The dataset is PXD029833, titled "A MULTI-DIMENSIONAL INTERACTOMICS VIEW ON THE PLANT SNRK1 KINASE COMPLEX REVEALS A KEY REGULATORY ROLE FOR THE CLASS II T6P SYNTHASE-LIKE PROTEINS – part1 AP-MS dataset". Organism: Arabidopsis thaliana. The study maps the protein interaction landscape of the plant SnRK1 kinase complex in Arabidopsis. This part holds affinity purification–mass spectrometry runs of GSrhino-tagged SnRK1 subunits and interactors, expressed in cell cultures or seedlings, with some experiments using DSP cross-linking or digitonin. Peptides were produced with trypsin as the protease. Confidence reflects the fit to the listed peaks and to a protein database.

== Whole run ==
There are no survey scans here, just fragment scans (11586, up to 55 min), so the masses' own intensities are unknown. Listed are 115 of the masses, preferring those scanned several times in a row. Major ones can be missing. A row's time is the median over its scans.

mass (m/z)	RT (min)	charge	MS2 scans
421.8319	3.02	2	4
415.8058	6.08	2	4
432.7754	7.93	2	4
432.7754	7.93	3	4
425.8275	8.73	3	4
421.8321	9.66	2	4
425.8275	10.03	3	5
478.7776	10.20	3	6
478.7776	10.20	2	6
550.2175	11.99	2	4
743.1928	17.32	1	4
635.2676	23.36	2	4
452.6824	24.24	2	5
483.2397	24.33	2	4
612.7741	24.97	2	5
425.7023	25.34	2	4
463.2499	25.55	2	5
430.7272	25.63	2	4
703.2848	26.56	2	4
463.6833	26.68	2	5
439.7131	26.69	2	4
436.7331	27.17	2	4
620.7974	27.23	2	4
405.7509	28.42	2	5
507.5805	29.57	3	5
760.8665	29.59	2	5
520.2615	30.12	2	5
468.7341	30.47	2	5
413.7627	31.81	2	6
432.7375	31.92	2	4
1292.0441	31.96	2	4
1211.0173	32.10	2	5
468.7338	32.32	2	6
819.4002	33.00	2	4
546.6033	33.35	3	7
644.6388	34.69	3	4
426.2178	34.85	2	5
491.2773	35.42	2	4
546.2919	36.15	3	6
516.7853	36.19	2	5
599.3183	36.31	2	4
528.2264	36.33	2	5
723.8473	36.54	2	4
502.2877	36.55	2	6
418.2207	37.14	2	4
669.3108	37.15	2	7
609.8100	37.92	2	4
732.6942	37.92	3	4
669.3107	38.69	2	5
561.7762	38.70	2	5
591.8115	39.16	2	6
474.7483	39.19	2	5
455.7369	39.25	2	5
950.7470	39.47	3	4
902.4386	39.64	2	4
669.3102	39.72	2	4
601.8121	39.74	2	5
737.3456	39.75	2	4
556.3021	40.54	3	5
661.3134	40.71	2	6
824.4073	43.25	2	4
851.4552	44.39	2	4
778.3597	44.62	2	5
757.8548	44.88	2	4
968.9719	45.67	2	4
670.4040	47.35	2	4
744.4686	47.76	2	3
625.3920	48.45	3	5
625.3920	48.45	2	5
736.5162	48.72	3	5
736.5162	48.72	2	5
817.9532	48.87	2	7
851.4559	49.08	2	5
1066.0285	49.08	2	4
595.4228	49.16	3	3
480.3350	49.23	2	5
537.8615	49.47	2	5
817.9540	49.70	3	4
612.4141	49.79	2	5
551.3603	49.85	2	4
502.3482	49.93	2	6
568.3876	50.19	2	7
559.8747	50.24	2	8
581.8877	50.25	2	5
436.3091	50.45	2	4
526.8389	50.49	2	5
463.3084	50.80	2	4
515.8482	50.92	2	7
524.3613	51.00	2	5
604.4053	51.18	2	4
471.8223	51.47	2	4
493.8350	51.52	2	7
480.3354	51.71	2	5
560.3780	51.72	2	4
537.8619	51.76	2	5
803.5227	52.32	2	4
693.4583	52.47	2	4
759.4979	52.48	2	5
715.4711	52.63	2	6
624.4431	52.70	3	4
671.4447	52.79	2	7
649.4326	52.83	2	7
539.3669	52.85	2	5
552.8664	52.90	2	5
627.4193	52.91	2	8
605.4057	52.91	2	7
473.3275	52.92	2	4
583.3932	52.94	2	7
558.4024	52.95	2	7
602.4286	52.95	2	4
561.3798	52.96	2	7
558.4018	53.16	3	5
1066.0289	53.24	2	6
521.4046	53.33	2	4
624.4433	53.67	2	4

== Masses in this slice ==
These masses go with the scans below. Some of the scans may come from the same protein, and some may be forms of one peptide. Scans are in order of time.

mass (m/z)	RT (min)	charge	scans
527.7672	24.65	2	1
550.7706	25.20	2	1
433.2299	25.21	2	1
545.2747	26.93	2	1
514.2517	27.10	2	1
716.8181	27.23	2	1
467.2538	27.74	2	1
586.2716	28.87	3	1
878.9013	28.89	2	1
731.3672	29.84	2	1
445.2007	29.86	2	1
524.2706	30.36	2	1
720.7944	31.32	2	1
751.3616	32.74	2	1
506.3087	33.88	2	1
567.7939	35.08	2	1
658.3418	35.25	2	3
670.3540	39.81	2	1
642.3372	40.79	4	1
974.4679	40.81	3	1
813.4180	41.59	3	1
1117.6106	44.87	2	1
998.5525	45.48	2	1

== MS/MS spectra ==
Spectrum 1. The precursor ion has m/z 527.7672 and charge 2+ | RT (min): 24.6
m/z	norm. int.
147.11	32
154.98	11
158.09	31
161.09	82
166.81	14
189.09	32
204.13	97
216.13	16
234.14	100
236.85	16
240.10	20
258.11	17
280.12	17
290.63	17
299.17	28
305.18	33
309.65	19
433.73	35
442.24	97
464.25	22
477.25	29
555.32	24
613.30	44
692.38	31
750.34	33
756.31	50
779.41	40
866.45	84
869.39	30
Best match: TSSSHLHASK
Match confidence: 99%
Protein: Uncharacterized protein (C24_LOCUS15019, A0A5S9XIU0)
Annotation: 147.11 -> y1; 234.14 -> y2; 305.18 -> y3; 442.24 -> y4; 555.32 -> y5; 692.38 -> y6; 779.41 -> y7; 866.45 -> y8; 433.73 -> y8++; 477.25 -> y9++; 189.09 -> b2; 613.30 -> b6; 750.34 -> b7; 216.13 -> y2-H2O; 258.11 -> b3-H2O; 161.09 -> a2

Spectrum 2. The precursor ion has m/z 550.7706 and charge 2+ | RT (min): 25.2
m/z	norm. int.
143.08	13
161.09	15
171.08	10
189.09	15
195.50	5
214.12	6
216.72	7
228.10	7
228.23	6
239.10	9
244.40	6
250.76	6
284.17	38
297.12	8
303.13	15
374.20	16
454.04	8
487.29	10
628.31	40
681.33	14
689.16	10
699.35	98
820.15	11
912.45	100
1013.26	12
Best match: STGGVATQDHK
Match confidence: 99%
Protein: ARM repeat superfamily protein (Q9LHK2)
Annotation: 284.17 -> y2; 628.31 -> y5; 699.35 -> y6; 912.45 -> y9; 189.09 -> b2; 303.13 -> b4; 681.33 -> y6-H2O; 171.08 -> b2-H2O; 228.10 -> b3-H2O; 161.09 -> a2; 214.12 -> GGV internal

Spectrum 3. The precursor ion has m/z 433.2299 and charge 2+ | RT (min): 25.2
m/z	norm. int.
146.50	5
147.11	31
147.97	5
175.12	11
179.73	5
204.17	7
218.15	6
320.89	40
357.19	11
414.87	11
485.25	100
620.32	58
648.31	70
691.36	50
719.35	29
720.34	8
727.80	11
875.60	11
Best match: RAEQYAK
Match confidence: 98%
Protein: Large ribosomal subunit protein uL30x (RPL7C, P60039)
Annotation: 147.11 -> y1; 218.15 -> y2; 357.19 -> b3; 485.25 -> b4; 648.31 -> b5; 719.35 -> b6; 620.32 -> a5; 691.36 -> a6

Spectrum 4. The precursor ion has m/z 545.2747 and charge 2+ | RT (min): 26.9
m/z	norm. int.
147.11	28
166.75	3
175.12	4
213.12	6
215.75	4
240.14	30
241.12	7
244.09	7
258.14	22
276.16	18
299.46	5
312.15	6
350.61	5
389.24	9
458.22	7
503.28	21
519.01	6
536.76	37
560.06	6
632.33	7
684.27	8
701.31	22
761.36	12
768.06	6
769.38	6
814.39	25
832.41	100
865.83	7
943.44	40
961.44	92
Best match: KEAEENLEK
Match confidence: 99%
Protein: COP1-interacting protein 4 (CIP4, Q9C5U5)
Annotation: 147.11 -> y1; 276.16 -> y2; 389.24 -> y3; 503.28 -> y4; 632.33 -> y5; 761.36 -> y6; 832.41 -> y7; 961.44 -> y8; 258.14 -> b2; 458.22 -> b4; 701.31 -> b6; 814.39 -> b7; 943.44 -> b8; 240.14 -> b2-H2O; 241.12 -> b2-NH3; 312.15 -> b3-NH3; 684.27 -> b6-NH3; 536.76 -> parent-NH3++; 244.09 -> EN internal

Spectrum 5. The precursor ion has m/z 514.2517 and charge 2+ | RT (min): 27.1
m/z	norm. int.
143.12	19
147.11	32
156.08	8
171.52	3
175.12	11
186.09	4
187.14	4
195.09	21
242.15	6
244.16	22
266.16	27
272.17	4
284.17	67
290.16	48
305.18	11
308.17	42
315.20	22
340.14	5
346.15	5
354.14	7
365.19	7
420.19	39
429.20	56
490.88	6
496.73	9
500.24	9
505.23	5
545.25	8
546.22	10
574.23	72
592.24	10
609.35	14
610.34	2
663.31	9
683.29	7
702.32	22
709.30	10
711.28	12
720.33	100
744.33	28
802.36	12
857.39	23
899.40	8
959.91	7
Best match: GIHGYTDHK
Match confidence: 99%
Protein: Zinc finger CCCH domain-containing protein 51 (At5g06420, Q9FNG6) (or a close relative)
Annotation: 147.11 -> y1; 284.17 -> y2; 500.24 -> y4; 663.31 -> y5; 720.33 -> y6; 857.39 -> y7; 429.20 -> y7++; 308.17 -> b3; 365.19 -> b4; 744.33 -> b7; 266.16 -> y2-H2O; 702.32 -> y6-H2O; 420.19 -> y7-H2O++; 290.16 -> b3-H2O; 143.12 -> a2; 195.09 -> HG internal; 354.14 -> TDH internal

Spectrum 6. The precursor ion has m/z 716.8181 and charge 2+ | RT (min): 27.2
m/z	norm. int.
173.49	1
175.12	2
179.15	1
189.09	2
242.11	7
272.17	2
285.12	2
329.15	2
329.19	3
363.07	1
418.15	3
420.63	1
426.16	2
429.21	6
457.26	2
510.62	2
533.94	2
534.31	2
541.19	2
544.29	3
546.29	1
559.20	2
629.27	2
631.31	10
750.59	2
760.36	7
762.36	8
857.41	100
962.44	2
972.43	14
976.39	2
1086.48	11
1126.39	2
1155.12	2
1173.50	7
Best match: ASTSNDPESSQGPR
Match confidence: 99%
Protein: Protein CLP1 homolog (CLPS3, Q9SR06)
Annotation: 175.12 -> y1; 272.17 -> y2; 329.19 -> y3; 457.26 -> y4; 544.29 -> y5; 631.31 -> y6; 760.36 -> y7; 857.41 -> y8; 429.21 -> y8++; 972.43 -> y9; 1086.48 -> y10; 1173.50 -> y11; 976.39 -> b10; 629.27 -> y12-NH3++; 242.11 -> b3-H2O; 329.15 -> b4-H2O; 559.20 -> b6-NH3; 189.09 -> ST internal; 418.15 -> TSND internal

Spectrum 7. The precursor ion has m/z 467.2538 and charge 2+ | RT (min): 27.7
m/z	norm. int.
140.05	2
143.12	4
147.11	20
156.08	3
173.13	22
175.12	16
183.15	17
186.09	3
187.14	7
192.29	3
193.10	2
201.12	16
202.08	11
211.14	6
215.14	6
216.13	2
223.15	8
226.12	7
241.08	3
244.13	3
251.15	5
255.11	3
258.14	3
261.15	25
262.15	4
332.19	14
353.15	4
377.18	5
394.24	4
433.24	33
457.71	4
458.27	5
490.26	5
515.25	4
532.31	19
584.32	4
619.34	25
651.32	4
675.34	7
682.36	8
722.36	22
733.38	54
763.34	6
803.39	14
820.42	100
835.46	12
Best match: ISNSVTANK
Match confidence: 99%
Protein: COP1-interacting protein 4 (CIP4, Q9C5U5)
Annotation: 147.11 -> y1; 261.15 -> y2; 332.19 -> y3; 433.24 -> y4; 532.31 -> y5; 619.34 -> y6; 733.38 -> y7; 820.42 -> y8; 201.12 -> b2; 244.13 -> y2-NH3; 258.14 -> y5-NH3++; 803.39 -> y8-NH3; 173.13 -> a2; 186.09 -> AN internal; 202.08 -> SN internal

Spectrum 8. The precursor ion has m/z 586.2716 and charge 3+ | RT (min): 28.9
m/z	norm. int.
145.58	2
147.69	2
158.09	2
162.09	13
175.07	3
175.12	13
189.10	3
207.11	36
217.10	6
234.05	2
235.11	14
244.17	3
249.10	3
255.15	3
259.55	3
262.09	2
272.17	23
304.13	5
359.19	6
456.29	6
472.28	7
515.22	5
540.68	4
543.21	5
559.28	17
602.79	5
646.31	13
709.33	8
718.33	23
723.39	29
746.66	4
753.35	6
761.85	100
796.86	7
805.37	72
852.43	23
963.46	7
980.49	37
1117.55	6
Best match: FSSGSSSHQEHNSLPR
Match confidence: 99%
Protein: Transcription factor bHLH129 (BHLH129, Q9ZW81)
Annotation: 175.12 -> y1; 272.17 -> y2; 472.28 -> y4; 723.39 -> y6; 852.43 -> y7; 980.49 -> y8; 1117.55 -> y9; 559.28 -> y9++; 602.79 -> y10++; 646.31 -> y11++; 718.33 -> y13++; 761.85 -> y14++; 805.37 -> y15++; 235.11 -> b2; 158.09 -> y1-NH3; 255.15 -> y2-NH3; 963.46 -> y8-NH3; 709.33 -> y13-H2O++; 796.86 -> y15-NH3++; 217.10 -> b2-H2O; 304.13 -> b3-H2O; 207.11 -> a2; 175.07 -> SS internal

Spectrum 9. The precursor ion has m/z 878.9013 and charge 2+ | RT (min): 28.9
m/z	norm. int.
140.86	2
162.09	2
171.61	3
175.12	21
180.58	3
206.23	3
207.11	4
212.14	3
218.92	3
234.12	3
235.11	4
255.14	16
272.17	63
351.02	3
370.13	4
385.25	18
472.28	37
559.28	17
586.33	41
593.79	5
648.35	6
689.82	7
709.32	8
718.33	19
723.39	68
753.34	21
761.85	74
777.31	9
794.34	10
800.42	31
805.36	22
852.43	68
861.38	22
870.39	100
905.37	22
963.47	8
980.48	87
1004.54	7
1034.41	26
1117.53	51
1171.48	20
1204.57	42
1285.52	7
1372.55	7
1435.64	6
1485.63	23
The same neutral mass as scan 8, at another charge and at about the same time. The peaks in common include that scan's y6, y7, y8, y9, y9++, y13++, y14++ and y15++.
Best match: FSSGSSSHQEHNSLPR
Match confidence: 99%
Protein: Transcription factor bHLH129 (BHLH129, Q9ZW81)
Annotation: 175.12 -> y1; 272.17 -> y2; 385.25 -> y3; 472.28 -> y4; 586.33 -> y5; 723.39 -> y6; 852.43 -> y7; 980.48 -> y8; 1117.53 -> y9; 559.28 -> y9++; 1204.57 -> y10; 689.82 -> y12++; 1435.64 -> y13; 718.33 -> y13++; 761.85 -> y14++; 805.36 -> y15++; 235.11 -> b2; 777.31 -> b8; 905.37 -> b9; 1034.41 -> b10; 1171.48 -> b11; 1285.52 -> b12; 1372.55 -> b13; 1485.63 -> b14; 255.14 -> y2-NH3; 963.47 -> y8-NH3; 593.79 -> y10-H2O++; 753.34 -> y14-NH3++; 207.11 -> a2; 870.39 -> parent-NH3++

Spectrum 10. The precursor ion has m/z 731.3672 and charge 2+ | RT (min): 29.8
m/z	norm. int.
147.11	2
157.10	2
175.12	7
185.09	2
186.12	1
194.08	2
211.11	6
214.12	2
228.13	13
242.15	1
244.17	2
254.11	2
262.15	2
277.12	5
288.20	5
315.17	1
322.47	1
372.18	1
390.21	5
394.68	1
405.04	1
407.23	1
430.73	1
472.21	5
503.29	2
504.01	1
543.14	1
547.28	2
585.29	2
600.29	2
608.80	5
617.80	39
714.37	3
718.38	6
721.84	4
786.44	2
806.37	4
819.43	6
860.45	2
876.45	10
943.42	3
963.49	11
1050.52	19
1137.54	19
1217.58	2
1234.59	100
Best match: VQPSSSGTSQLQSR
Match confidence: 99%
Protein: COP1-interacting protein 4 (CIP4, Q9C5U5)
Annotation: 175.12 -> y1; 262.15 -> y2; 390.21 -> y3; 503.29 -> y4; 718.38 -> y6; 819.43 -> y7; 876.45 -> y8; 963.49 -> y9; 1050.52 -> y10; 1137.54 -> y11; 1234.59 -> y12; 617.80 -> y12++; 228.13 -> b2; 1217.58 -> y12-NH3; 608.80 -> y12-H2O++; 211.11 -> b2-NH3; 157.10 -> PS-CO internal; 185.09 -> PS internal; 242.15 -> QL internal

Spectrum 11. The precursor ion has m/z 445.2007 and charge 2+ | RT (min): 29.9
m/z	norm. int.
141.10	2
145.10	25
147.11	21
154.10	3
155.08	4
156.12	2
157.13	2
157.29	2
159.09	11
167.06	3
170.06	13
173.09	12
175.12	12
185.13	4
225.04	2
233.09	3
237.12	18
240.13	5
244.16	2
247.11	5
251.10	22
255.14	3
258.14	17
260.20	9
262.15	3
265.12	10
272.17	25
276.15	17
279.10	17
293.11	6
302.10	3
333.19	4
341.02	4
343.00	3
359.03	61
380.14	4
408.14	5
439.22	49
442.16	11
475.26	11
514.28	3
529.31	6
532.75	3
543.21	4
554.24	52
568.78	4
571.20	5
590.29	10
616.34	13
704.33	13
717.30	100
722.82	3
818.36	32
Best match: ATYDYEK
Match confidence: 99%
Protein: Protein FLX-like 2 (FLXL2, Q84TD8)
Annotation: 147.11 -> y1; 276.15 -> y2; 439.22 -> y3; 554.24 -> y4; 717.30 -> y5; 818.36 -> y6; 173.09 -> b2; 258.14 -> y2-H2O; 155.08 -> b2-H2O; 145.10 -> a2; 237.12 -> TY-CO internal; 247.11 -> TY-H2O internal; 251.10 -> YD-CO internal; 265.12 -> TY internal; 279.10 -> YD internal; 293.11 -> YE internal; 380.14 -> TYD internal; 408.14 -> DYE internal; 442.16 -> YDY internal; 543.21 -> TYDY internal; 571.20 -> YDYE internal

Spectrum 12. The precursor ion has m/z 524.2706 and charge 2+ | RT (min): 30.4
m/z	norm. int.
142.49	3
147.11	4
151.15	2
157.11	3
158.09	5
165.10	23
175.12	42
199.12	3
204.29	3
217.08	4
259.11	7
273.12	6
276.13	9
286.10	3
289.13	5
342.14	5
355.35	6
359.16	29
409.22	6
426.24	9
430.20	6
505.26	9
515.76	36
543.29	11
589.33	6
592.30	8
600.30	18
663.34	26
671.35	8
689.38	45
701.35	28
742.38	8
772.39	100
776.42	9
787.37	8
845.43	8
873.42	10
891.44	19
Best match: RSDAIQAMR
Match confidence: 99%
Protein: THO complex subunit 4C (ALY3, Q94EH8)
Annotation: 175.12 -> y1; 505.26 -> y4; 689.38 -> y6; 891.44 -> y8; 359.16 -> b3; 430.20 -> b4; 543.29 -> b5; 671.35 -> b6; 742.38 -> b7; 873.42 -> b8; 157.11 -> y1-H2O; 158.09 -> y1-NH3; 289.13 -> y2-NH3; 787.37 -> y7-NH3; 342.14 -> b3-NH3; 845.43 -> a8; 515.76 -> parent-NH3++

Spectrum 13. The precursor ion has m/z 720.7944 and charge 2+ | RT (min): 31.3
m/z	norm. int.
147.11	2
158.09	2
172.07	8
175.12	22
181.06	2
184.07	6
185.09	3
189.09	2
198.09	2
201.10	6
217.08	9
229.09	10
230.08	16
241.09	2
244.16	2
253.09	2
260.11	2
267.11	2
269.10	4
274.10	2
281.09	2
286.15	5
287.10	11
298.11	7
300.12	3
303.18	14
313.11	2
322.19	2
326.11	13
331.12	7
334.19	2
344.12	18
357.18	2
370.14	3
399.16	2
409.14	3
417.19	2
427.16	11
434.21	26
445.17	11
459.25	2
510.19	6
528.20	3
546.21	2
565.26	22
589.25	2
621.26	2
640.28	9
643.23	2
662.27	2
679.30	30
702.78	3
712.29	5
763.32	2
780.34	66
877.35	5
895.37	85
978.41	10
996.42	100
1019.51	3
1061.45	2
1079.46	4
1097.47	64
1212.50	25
Best match: GGGGDTTDTNMMQR
Match confidence: 99%
Protein: bZIP transcription factor 30 (BZIP30, Q9SIG8)
Annotation: 175.12 -> y1; 303.18 -> y2; 434.21 -> y3; 565.26 -> y4; 679.30 -> y5; 780.34 -> y6; 895.37 -> y7; 996.42 -> y8; 1097.47 -> y9; 1212.50 -> y10; 172.07 -> b3; 229.09 -> b4; 344.12 -> b5; 445.17 -> b6; 546.21 -> b7; 158.09 -> y1-NH3; 286.15 -> y2-NH3; 417.19 -> y3-NH3; 662.27 -> y5-NH3; 763.32 -> y6-NH3; 877.35 -> y7-H2O; 978.41 -> y8-H2O; 1079.46 -> y9-H2O; 326.11 -> b5-H2O; 427.16 -> b6-H2O; 528.20 -> b7-H2O; 643.23 -> b8-H2O; 201.10 -> a4; 712.29 -> parent-NH3++; 189.09 -> DT-CO internal; 217.08 -> DT internal; 230.08 -> GGD internal; 260.11 -> MQ internal; 274.10 -> GDT internal; 287.10 -> GGGD internal; 313.11 -> DTN-H2O internal; 331.12 -> DTN internal

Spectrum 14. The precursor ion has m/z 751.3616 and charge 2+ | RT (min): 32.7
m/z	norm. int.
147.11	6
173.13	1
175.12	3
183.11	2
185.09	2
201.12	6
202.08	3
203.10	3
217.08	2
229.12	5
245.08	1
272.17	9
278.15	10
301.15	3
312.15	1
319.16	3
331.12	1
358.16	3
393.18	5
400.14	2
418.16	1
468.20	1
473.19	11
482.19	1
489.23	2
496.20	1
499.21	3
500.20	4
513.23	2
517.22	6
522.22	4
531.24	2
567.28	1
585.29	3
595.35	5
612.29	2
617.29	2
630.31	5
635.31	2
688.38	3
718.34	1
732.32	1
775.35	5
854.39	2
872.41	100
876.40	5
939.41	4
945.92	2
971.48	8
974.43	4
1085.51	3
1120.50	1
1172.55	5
Best match: ISESNVPGTSEEPR
Match confidence: 99%
Protein: hypothetical protein (AT9943_LOCUS2285, A0A7G2DYD0)
Annotation: 175.12 -> y1; 272.17 -> y2; 617.29 -> y5; 718.34 -> y6; 775.35 -> y7; 872.41 -> y8; 971.48 -> y9; 1085.51 -> y10; 1172.55 -> y11; 201.12 -> b2; 531.24 -> b5; 630.31 -> b6; 854.39 -> y8-H2O; 183.11 -> b2-H2O; 312.15 -> b3-H2O; 513.23 -> b5-H2O; 612.29 -> b6-H2O; 173.13 -> a2; 202.08 -> SN internal; 217.08 -> SE internal; 301.15 -> SNV internal; 331.12 -> ESN internal; 418.16 -> SESN internal

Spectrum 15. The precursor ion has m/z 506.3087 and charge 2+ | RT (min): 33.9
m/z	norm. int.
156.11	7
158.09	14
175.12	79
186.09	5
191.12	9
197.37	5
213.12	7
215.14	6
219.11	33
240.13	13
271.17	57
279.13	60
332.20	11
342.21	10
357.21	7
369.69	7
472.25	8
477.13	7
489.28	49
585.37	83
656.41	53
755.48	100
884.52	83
Best match: none found

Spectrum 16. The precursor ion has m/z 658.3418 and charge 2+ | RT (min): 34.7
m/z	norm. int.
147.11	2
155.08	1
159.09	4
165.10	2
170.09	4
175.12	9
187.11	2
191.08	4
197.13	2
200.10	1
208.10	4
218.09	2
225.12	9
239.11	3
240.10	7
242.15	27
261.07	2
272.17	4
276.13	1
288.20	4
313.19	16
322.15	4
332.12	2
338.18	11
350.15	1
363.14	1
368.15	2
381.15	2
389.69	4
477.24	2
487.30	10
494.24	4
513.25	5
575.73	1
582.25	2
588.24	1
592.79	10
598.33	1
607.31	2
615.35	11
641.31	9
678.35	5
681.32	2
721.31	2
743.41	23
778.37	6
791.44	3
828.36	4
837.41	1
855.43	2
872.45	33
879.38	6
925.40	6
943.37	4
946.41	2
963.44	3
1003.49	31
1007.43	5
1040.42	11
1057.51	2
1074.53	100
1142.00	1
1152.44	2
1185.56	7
Best match: LQAMEQQAQLR
Match confidence: 99%
Protein: bZIP transcription factor 30 (BZIP30, Q9SIG8)
Annotation: 175.12 -> y1; 288.20 -> y2; 487.30 -> y4; 615.35 -> y5; 743.41 -> y6; 872.45 -> y7; 1003.49 -> y8; 1074.53 -> y9; 242.15 -> b2; 313.19 -> b3; 598.33 -> y5-NH3; 855.43 -> y7-NH3; 1185.56 -> y10-NH3; 592.79 -> y10-H2O++; 225.12 -> b2-NH3; 200.10 -> QA internal; 332.12 -> AME internal
Probably mixed in: NMQDM[Oxidation]VEDYR, charge 2, m/z 658.77; its peaks: 338.18 -> y2; 582.25 -> y4; 681.32 -> y5; 828.36 -> y6; 943.37 -> y7

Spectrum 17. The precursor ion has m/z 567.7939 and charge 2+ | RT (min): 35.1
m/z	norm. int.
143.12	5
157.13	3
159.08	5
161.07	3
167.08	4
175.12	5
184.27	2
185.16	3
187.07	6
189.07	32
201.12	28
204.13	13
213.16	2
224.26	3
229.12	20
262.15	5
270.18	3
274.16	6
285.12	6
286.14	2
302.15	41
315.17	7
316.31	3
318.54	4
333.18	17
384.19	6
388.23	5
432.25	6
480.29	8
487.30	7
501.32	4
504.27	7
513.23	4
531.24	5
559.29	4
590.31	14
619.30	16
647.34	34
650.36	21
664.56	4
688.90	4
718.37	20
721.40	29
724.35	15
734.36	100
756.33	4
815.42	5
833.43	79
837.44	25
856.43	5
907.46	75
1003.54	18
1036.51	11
Best match: MGIVSGGTVEGK
Match confidence: 99%
Protein: RRM domain-containing protein (AN1_LOCUS1429, A0A654EBF5)
Annotation: 204.13 -> y2; 333.18 -> y3; 432.25 -> y4; 590.31 -> y6; 647.34 -> y7; 734.36 -> y8; 833.43 -> y9; 1003.54 -> y11; 189.07 -> b2; 302.15 -> b3; 315.17 -> y3-H2O; 815.42 -> y9-H2O; 161.07 -> a2; 274.16 -> a3; 559.29 -> parent-NH3++; 159.08 -> GT internal; 185.16 -> IV-CO internal; 187.07 -> EG internal; 201.12 -> TV internal; 213.16 -> IV internal; 270.18 -> GIV internal
Probably mixed in: VEGEAYVNVR, charge 2, m/z 568.29; its peaks: 175.12 -> y1; 229.12 -> b2; 388.23 -> y3; 487.30 -> y4; 650.36 -> y5; 721.40 -> y6; 907.46 -> y8; 1036.51 -> y9

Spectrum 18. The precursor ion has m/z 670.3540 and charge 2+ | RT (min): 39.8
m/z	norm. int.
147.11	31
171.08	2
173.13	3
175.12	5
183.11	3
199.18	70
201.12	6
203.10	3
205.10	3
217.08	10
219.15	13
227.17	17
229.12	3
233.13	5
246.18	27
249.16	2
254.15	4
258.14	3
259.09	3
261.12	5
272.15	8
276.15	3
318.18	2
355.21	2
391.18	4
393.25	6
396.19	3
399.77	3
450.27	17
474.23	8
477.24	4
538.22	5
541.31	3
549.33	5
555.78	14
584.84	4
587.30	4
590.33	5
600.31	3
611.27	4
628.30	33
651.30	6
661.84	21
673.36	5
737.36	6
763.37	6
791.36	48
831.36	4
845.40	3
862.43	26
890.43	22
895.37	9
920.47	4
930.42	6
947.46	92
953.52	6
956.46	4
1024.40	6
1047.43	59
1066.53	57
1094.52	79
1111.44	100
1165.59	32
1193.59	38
Best match: RDLNEYVGFVK
Match confidence: 99%
Protein: Exocyst complex component SEC10b (SEC10b, X5JB51) (or a close relative)
Annotation: 147.11 -> y1; 246.18 -> y2; 393.25 -> y3; 450.27 -> y4; 549.33 -> y5; 628.30 -> b5; 791.36 -> b6; 890.43 -> b7; 947.46 -> b8; 474.23 -> b8++; 1094.52 -> b9; 1193.59 -> b10; 611.27 -> b5-NH3; 930.42 -> b8-NH3; 600.31 -> a5; 763.37 -> a6; 862.43 -> a7; 1066.53 -> a9; 1165.59 -> a10; 661.84 -> parent-NH3++; 201.12 -> DL-CO internal; 205.10 -> GF internal; 229.12 -> DL internal

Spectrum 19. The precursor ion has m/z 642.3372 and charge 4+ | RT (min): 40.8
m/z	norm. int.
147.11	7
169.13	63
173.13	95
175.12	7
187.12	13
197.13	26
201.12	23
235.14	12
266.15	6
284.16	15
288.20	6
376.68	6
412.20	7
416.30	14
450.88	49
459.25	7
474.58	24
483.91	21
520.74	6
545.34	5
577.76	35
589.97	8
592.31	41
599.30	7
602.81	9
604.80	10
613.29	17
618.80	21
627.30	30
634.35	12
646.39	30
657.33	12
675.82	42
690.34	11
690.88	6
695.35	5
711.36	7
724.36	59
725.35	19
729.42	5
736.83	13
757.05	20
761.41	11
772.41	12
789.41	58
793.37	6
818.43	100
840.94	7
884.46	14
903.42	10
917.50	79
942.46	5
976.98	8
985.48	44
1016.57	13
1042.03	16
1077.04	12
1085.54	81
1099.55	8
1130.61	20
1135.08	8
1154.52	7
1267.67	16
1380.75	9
Best match: SLPVSLSDSHYLHNVVGDTEIRK
Match confidence: 99%
Protein: Mediator of RNA polymerase II transcription subunit 19a (MED19A, Q9FMP0)
Annotation: 147.11 -> y1; 416.30 -> y3; 545.34 -> y4; 646.39 -> y5; 761.41 -> y6; 818.43 -> y7; 917.50 -> y8; 459.25 -> y8++; 1016.57 -> y9; 1130.61 -> y10; 1267.67 -> y11; 1380.75 -> y12; 690.88 -> y12++; 772.41 -> y13++; 840.94 -> y14++; 884.46 -> y15++; 589.97 -> y15+++; 985.48 -> y17++; 657.33 -> y17+++; 1042.03 -> y18++; 1085.54 -> y19++; 1135.08 -> y20++; 757.05 -> y20+++; 789.41 -> y21+++; 592.31 -> y21++++; 201.12 -> b2; 976.98 -> y17-NH3++; 1077.04 -> y19-NH3++; 173.13 -> a2; 169.13 -> PV-CO internal; 197.13 -> PV internal; 266.15 -> PVS-H2O internal; 284.16 -> PVS internal; 599.30 -> PVSLSD internal

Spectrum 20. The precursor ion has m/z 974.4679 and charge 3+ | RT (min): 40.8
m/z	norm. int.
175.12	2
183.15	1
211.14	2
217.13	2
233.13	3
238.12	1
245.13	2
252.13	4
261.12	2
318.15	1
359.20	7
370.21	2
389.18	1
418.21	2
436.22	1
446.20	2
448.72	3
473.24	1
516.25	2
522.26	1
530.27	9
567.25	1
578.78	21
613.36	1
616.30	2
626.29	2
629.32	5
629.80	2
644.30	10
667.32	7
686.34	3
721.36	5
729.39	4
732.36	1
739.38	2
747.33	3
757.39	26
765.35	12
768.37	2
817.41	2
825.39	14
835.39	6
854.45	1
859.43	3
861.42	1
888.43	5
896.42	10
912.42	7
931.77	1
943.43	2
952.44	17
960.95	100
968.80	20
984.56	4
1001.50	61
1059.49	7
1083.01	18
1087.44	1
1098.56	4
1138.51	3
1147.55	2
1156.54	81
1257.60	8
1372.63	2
Best match: LPTGPYGAPFPPGPSNNTPYAGTHGNPSR
Match confidence: 99%
Protein: Protein FLX-like 2 (FLXL2, Q84TD8)
Annotation: 175.12 -> y1; 359.20 -> y3; 473.24 -> y4; 530.27 -> y5; 667.32 -> y6; 768.37 -> y7; 825.39 -> y8; 896.42 -> y9; 448.72 -> y9++; 1059.49 -> y10; 1156.54 -> y11; 578.78 -> y11++; 1257.60 -> y12; 835.39 -> y16++; 912.42 -> y18++; 960.95 -> y19++; 1083.01 -> y21++; 211.14 -> b2; 686.34 -> b7; 757.39 -> b8; 1001.50 -> b10; 1098.56 -> b11; 245.13 -> y2-NH3; 952.44 -> y19-NH3++; 1138.51 -> y23-NH3++; 739.38 -> b8-H2O; 183.15 -> a2; 729.39 -> a8; 968.80 -> parent-NH3+++; 233.13 -> PY-CO internal; 252.13 -> PPG internal; 261.12 -> PY internal; 318.15 -> GPY internal; 389.18 -> PYGA internal; 436.22 -> PPGPS internal; 516.25 -> PTGPY internal; 567.25 -> PGPSNN internal

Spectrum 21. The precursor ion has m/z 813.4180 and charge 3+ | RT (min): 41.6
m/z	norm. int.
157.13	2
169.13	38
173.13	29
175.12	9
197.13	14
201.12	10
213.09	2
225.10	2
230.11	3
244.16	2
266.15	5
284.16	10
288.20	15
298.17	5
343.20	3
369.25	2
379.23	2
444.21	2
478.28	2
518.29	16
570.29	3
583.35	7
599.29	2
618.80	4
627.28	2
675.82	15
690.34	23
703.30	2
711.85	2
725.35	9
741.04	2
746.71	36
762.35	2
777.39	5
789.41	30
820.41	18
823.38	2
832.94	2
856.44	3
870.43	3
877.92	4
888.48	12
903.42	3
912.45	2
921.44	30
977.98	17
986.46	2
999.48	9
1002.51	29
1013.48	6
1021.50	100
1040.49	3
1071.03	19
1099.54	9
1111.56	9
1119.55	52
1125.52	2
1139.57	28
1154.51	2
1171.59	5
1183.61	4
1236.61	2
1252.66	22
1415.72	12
Relative to scan 19, this peptide measures about 128.09 Da lighter. Recurring here: scan 19's b2. Moved by the same mass: that scan's y3 to 288.20 (y2 here), y5 to 518.29 (y4 here), y7 to 690.34 (y6 here), y8 to 789.41 (y7 here), y9 to 888.48 (y8 here).
Best match: SLPVSLSDSHYLHNVVGDTEIR
Match confidence: 99%
Protein: Mediator of RNA polymerase II transcription subunit 19a (MED19A, Q9FMP0)
Annotation: 175.12 -> y1; 288.20 -> y2; 518.29 -> y4; 690.34 -> y6; 789.41 -> y7; 888.48 -> y8; 1002.51 -> y9; 1139.57 -> y10; 570.29 -> y10++; 1252.66 -> y11; 1415.72 -> y12; 820.41 -> y14++; 877.92 -> y15++; 921.44 -> y16++; 977.98 -> y17++; 1021.50 -> y18++; 1071.03 -> y19++; 1119.55 -> y20++; 746.71 -> y20+++; 201.12 -> b2; 298.17 -> b3; 379.23 -> b4-H2O; 173.13 -> a2; 169.13 -> PV-CO internal; 197.13 -> PV internal; 225.10 -> SH internal; 266.15 -> PVS-H2O internal; 284.16 -> PVS internal

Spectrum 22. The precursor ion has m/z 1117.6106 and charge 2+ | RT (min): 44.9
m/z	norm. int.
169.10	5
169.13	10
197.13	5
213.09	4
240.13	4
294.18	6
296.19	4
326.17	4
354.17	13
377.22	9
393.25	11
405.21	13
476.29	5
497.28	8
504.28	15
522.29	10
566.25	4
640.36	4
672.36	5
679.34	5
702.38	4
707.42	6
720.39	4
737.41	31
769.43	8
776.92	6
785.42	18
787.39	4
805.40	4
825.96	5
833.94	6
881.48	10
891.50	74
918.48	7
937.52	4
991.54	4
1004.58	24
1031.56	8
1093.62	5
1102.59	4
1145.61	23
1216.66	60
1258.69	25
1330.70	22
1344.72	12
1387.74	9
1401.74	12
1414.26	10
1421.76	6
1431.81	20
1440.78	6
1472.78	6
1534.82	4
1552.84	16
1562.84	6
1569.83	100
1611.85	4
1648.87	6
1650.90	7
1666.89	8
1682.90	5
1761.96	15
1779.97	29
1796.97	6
Best match: AALTSLDMPLQGVSLPPPLADK
Match confidence: 65%
Protein: Probable mitochondrial-processing peptidase subunit alpha-1, mitochondrial (MPPalpha1, Q9ZU25), if the peptide is right
Annotation: 640.36 -> y6; 737.41 -> y7; 937.52 -> y9; 1093.62 -> y11; 1431.81 -> y14; 1562.84 -> y15; 672.36 -> b7; 720.39 -> y7-NH3; 707.42 -> y14-H2O++

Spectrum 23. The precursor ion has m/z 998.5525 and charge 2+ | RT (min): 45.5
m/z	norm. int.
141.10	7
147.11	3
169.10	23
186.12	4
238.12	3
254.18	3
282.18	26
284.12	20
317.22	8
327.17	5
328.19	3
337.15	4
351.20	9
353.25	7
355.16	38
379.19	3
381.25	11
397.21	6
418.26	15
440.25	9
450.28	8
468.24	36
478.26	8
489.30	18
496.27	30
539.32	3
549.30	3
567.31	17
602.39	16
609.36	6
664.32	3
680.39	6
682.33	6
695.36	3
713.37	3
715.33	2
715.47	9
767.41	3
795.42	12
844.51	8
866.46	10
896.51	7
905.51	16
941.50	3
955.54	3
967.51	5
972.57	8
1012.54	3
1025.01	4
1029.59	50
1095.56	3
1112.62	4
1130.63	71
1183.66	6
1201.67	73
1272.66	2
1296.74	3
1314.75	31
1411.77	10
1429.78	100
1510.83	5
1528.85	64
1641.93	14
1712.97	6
Best match: DAPALVDLATGQEILATGIK
Match confidence: 99%
Protein: ATP synthase subunit beta-1, mitochondrial (At5g08670, P83483) (or a close relative)
Annotation: 147.11 -> y1; 317.22 -> y3; 418.26 -> y4; 489.30 -> y5; 602.39 -> y6; 715.47 -> y7; 844.51 -> y8; 972.57 -> y9; 1029.59 -> y10; 1130.63 -> y11; 1201.67 -> y12; 1314.75 -> y13; 1429.78 -> y14; 1528.85 -> y15; 1641.93 -> y16; 1712.97 -> y17; 905.51 -> y18++; 284.12 -> b3; 355.16 -> b4; 468.24 -> b5; 567.31 -> b6; 682.33 -> b7; 795.42 -> b8; 866.46 -> b9; 967.51 -> b10; 955.54 -> y9-NH3; 1112.62 -> y11-H2O; 1183.66 -> y12-H2O; 1296.74 -> y13-H2O; 1411.77 -> y14-H2O; 1510.83 -> y15-H2O; 896.51 -> y18-H2O++; 337.15 -> b4-H2O; 549.30 -> b6-H2O; 664.32 -> b7-H2O; 327.17 -> a4; 440.25 -> a5; 141.10 -> AP-CO internal; 169.10 -> AP internal; 282.18 -> PAL internal; 381.25 -> PALV internal; 496.27 -> PALVD internal; 609.36 -> PALVDL internal

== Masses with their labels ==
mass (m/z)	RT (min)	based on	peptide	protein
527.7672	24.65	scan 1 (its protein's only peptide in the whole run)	TSSSHLHASK	Uncharacterized protein (A0A5S9XIU0) (rests on one peptide)
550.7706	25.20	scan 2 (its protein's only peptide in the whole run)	STGGVATQDHK	ARM repeat superfamily protein (Q9LHK2) (rests on one peptide)
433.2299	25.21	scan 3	RAEQYAK	RPL7C
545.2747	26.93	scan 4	KEAEENLEK	CIP4
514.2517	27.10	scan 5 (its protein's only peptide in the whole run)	GIHGYTDHK	At5g06420 (or a close relative) (rests on one peptide)
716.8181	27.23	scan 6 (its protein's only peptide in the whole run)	ASTSNDPESSQGPR	CLPS3 (rests on one peptide)
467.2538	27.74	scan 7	ISNSVTANK	CIP4
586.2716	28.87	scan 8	FSSGSSSHQEHNSLPR	BHLH129
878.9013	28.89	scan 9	FSSGSSSHQEHNSLPR	BHLH129
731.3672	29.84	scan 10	VQPSSSGTSQLQSR	CIP4
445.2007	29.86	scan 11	ATYDYEK	FLXL2
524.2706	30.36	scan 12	RSDAIQAMR	ALY3
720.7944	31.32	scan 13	GGGGDTTDTNMMQR	BZIP30
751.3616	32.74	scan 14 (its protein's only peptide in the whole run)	ISESNVPGTSEEPR	hypothetical protein (A0A7G2DYD0) (rests on one peptide)
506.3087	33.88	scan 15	unknown	-
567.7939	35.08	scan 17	MGIVSGGTVEGK	RRM domain-containing protein (A0A654EBF5)
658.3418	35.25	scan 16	LQAMEQQAQLR	BZIP30
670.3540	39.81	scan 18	RDLNEYVGFVK	SEC10b (or a close relative)
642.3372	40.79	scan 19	SLPVSLSDSHYLHNVVGDTEIRK	MED19A
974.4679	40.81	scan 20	LPTGPYGAPFPPGPSNNTPYAGTHGNPSR	FLXL2
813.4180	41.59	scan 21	SLPVSLSDSHYLHNVVGDTEIR	MED19A
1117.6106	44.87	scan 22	AALTSLDMPLQGVSLPPPLADK (uncertain)	MPPalpha1, if the peptide is right
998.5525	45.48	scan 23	DAPALVDLATGQEILATGIK	At5g08670 (or a close relative)

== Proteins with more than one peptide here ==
- Scans 4, 7 and 10: 3 peptides of COP1-interacting protein 4 (CIP4, Q9C5U5). These scans cover residues 547-555, 739-752 and 806-814 of its 915 residues.
- Scans 11 and 20: 2 peptides of Protein FLX-like 2 (FLXL2, Q84TD8). These scans cover residues 196-202 and 330-358 of its 359 residues.
- Scans 13 and 16: 2 peptides of bZIP transcription factor 30 (BZIP30, Q9SIG8). These scans cover residues 2-15 and 437-447 of its 519 residues.
- Scans 19 and 21: 2 peptides of Mediator of RNA polymerase II transcription subunit 19a (MED19A, Q9FMP0). These scans cover residues 37-59 of its 221 residues.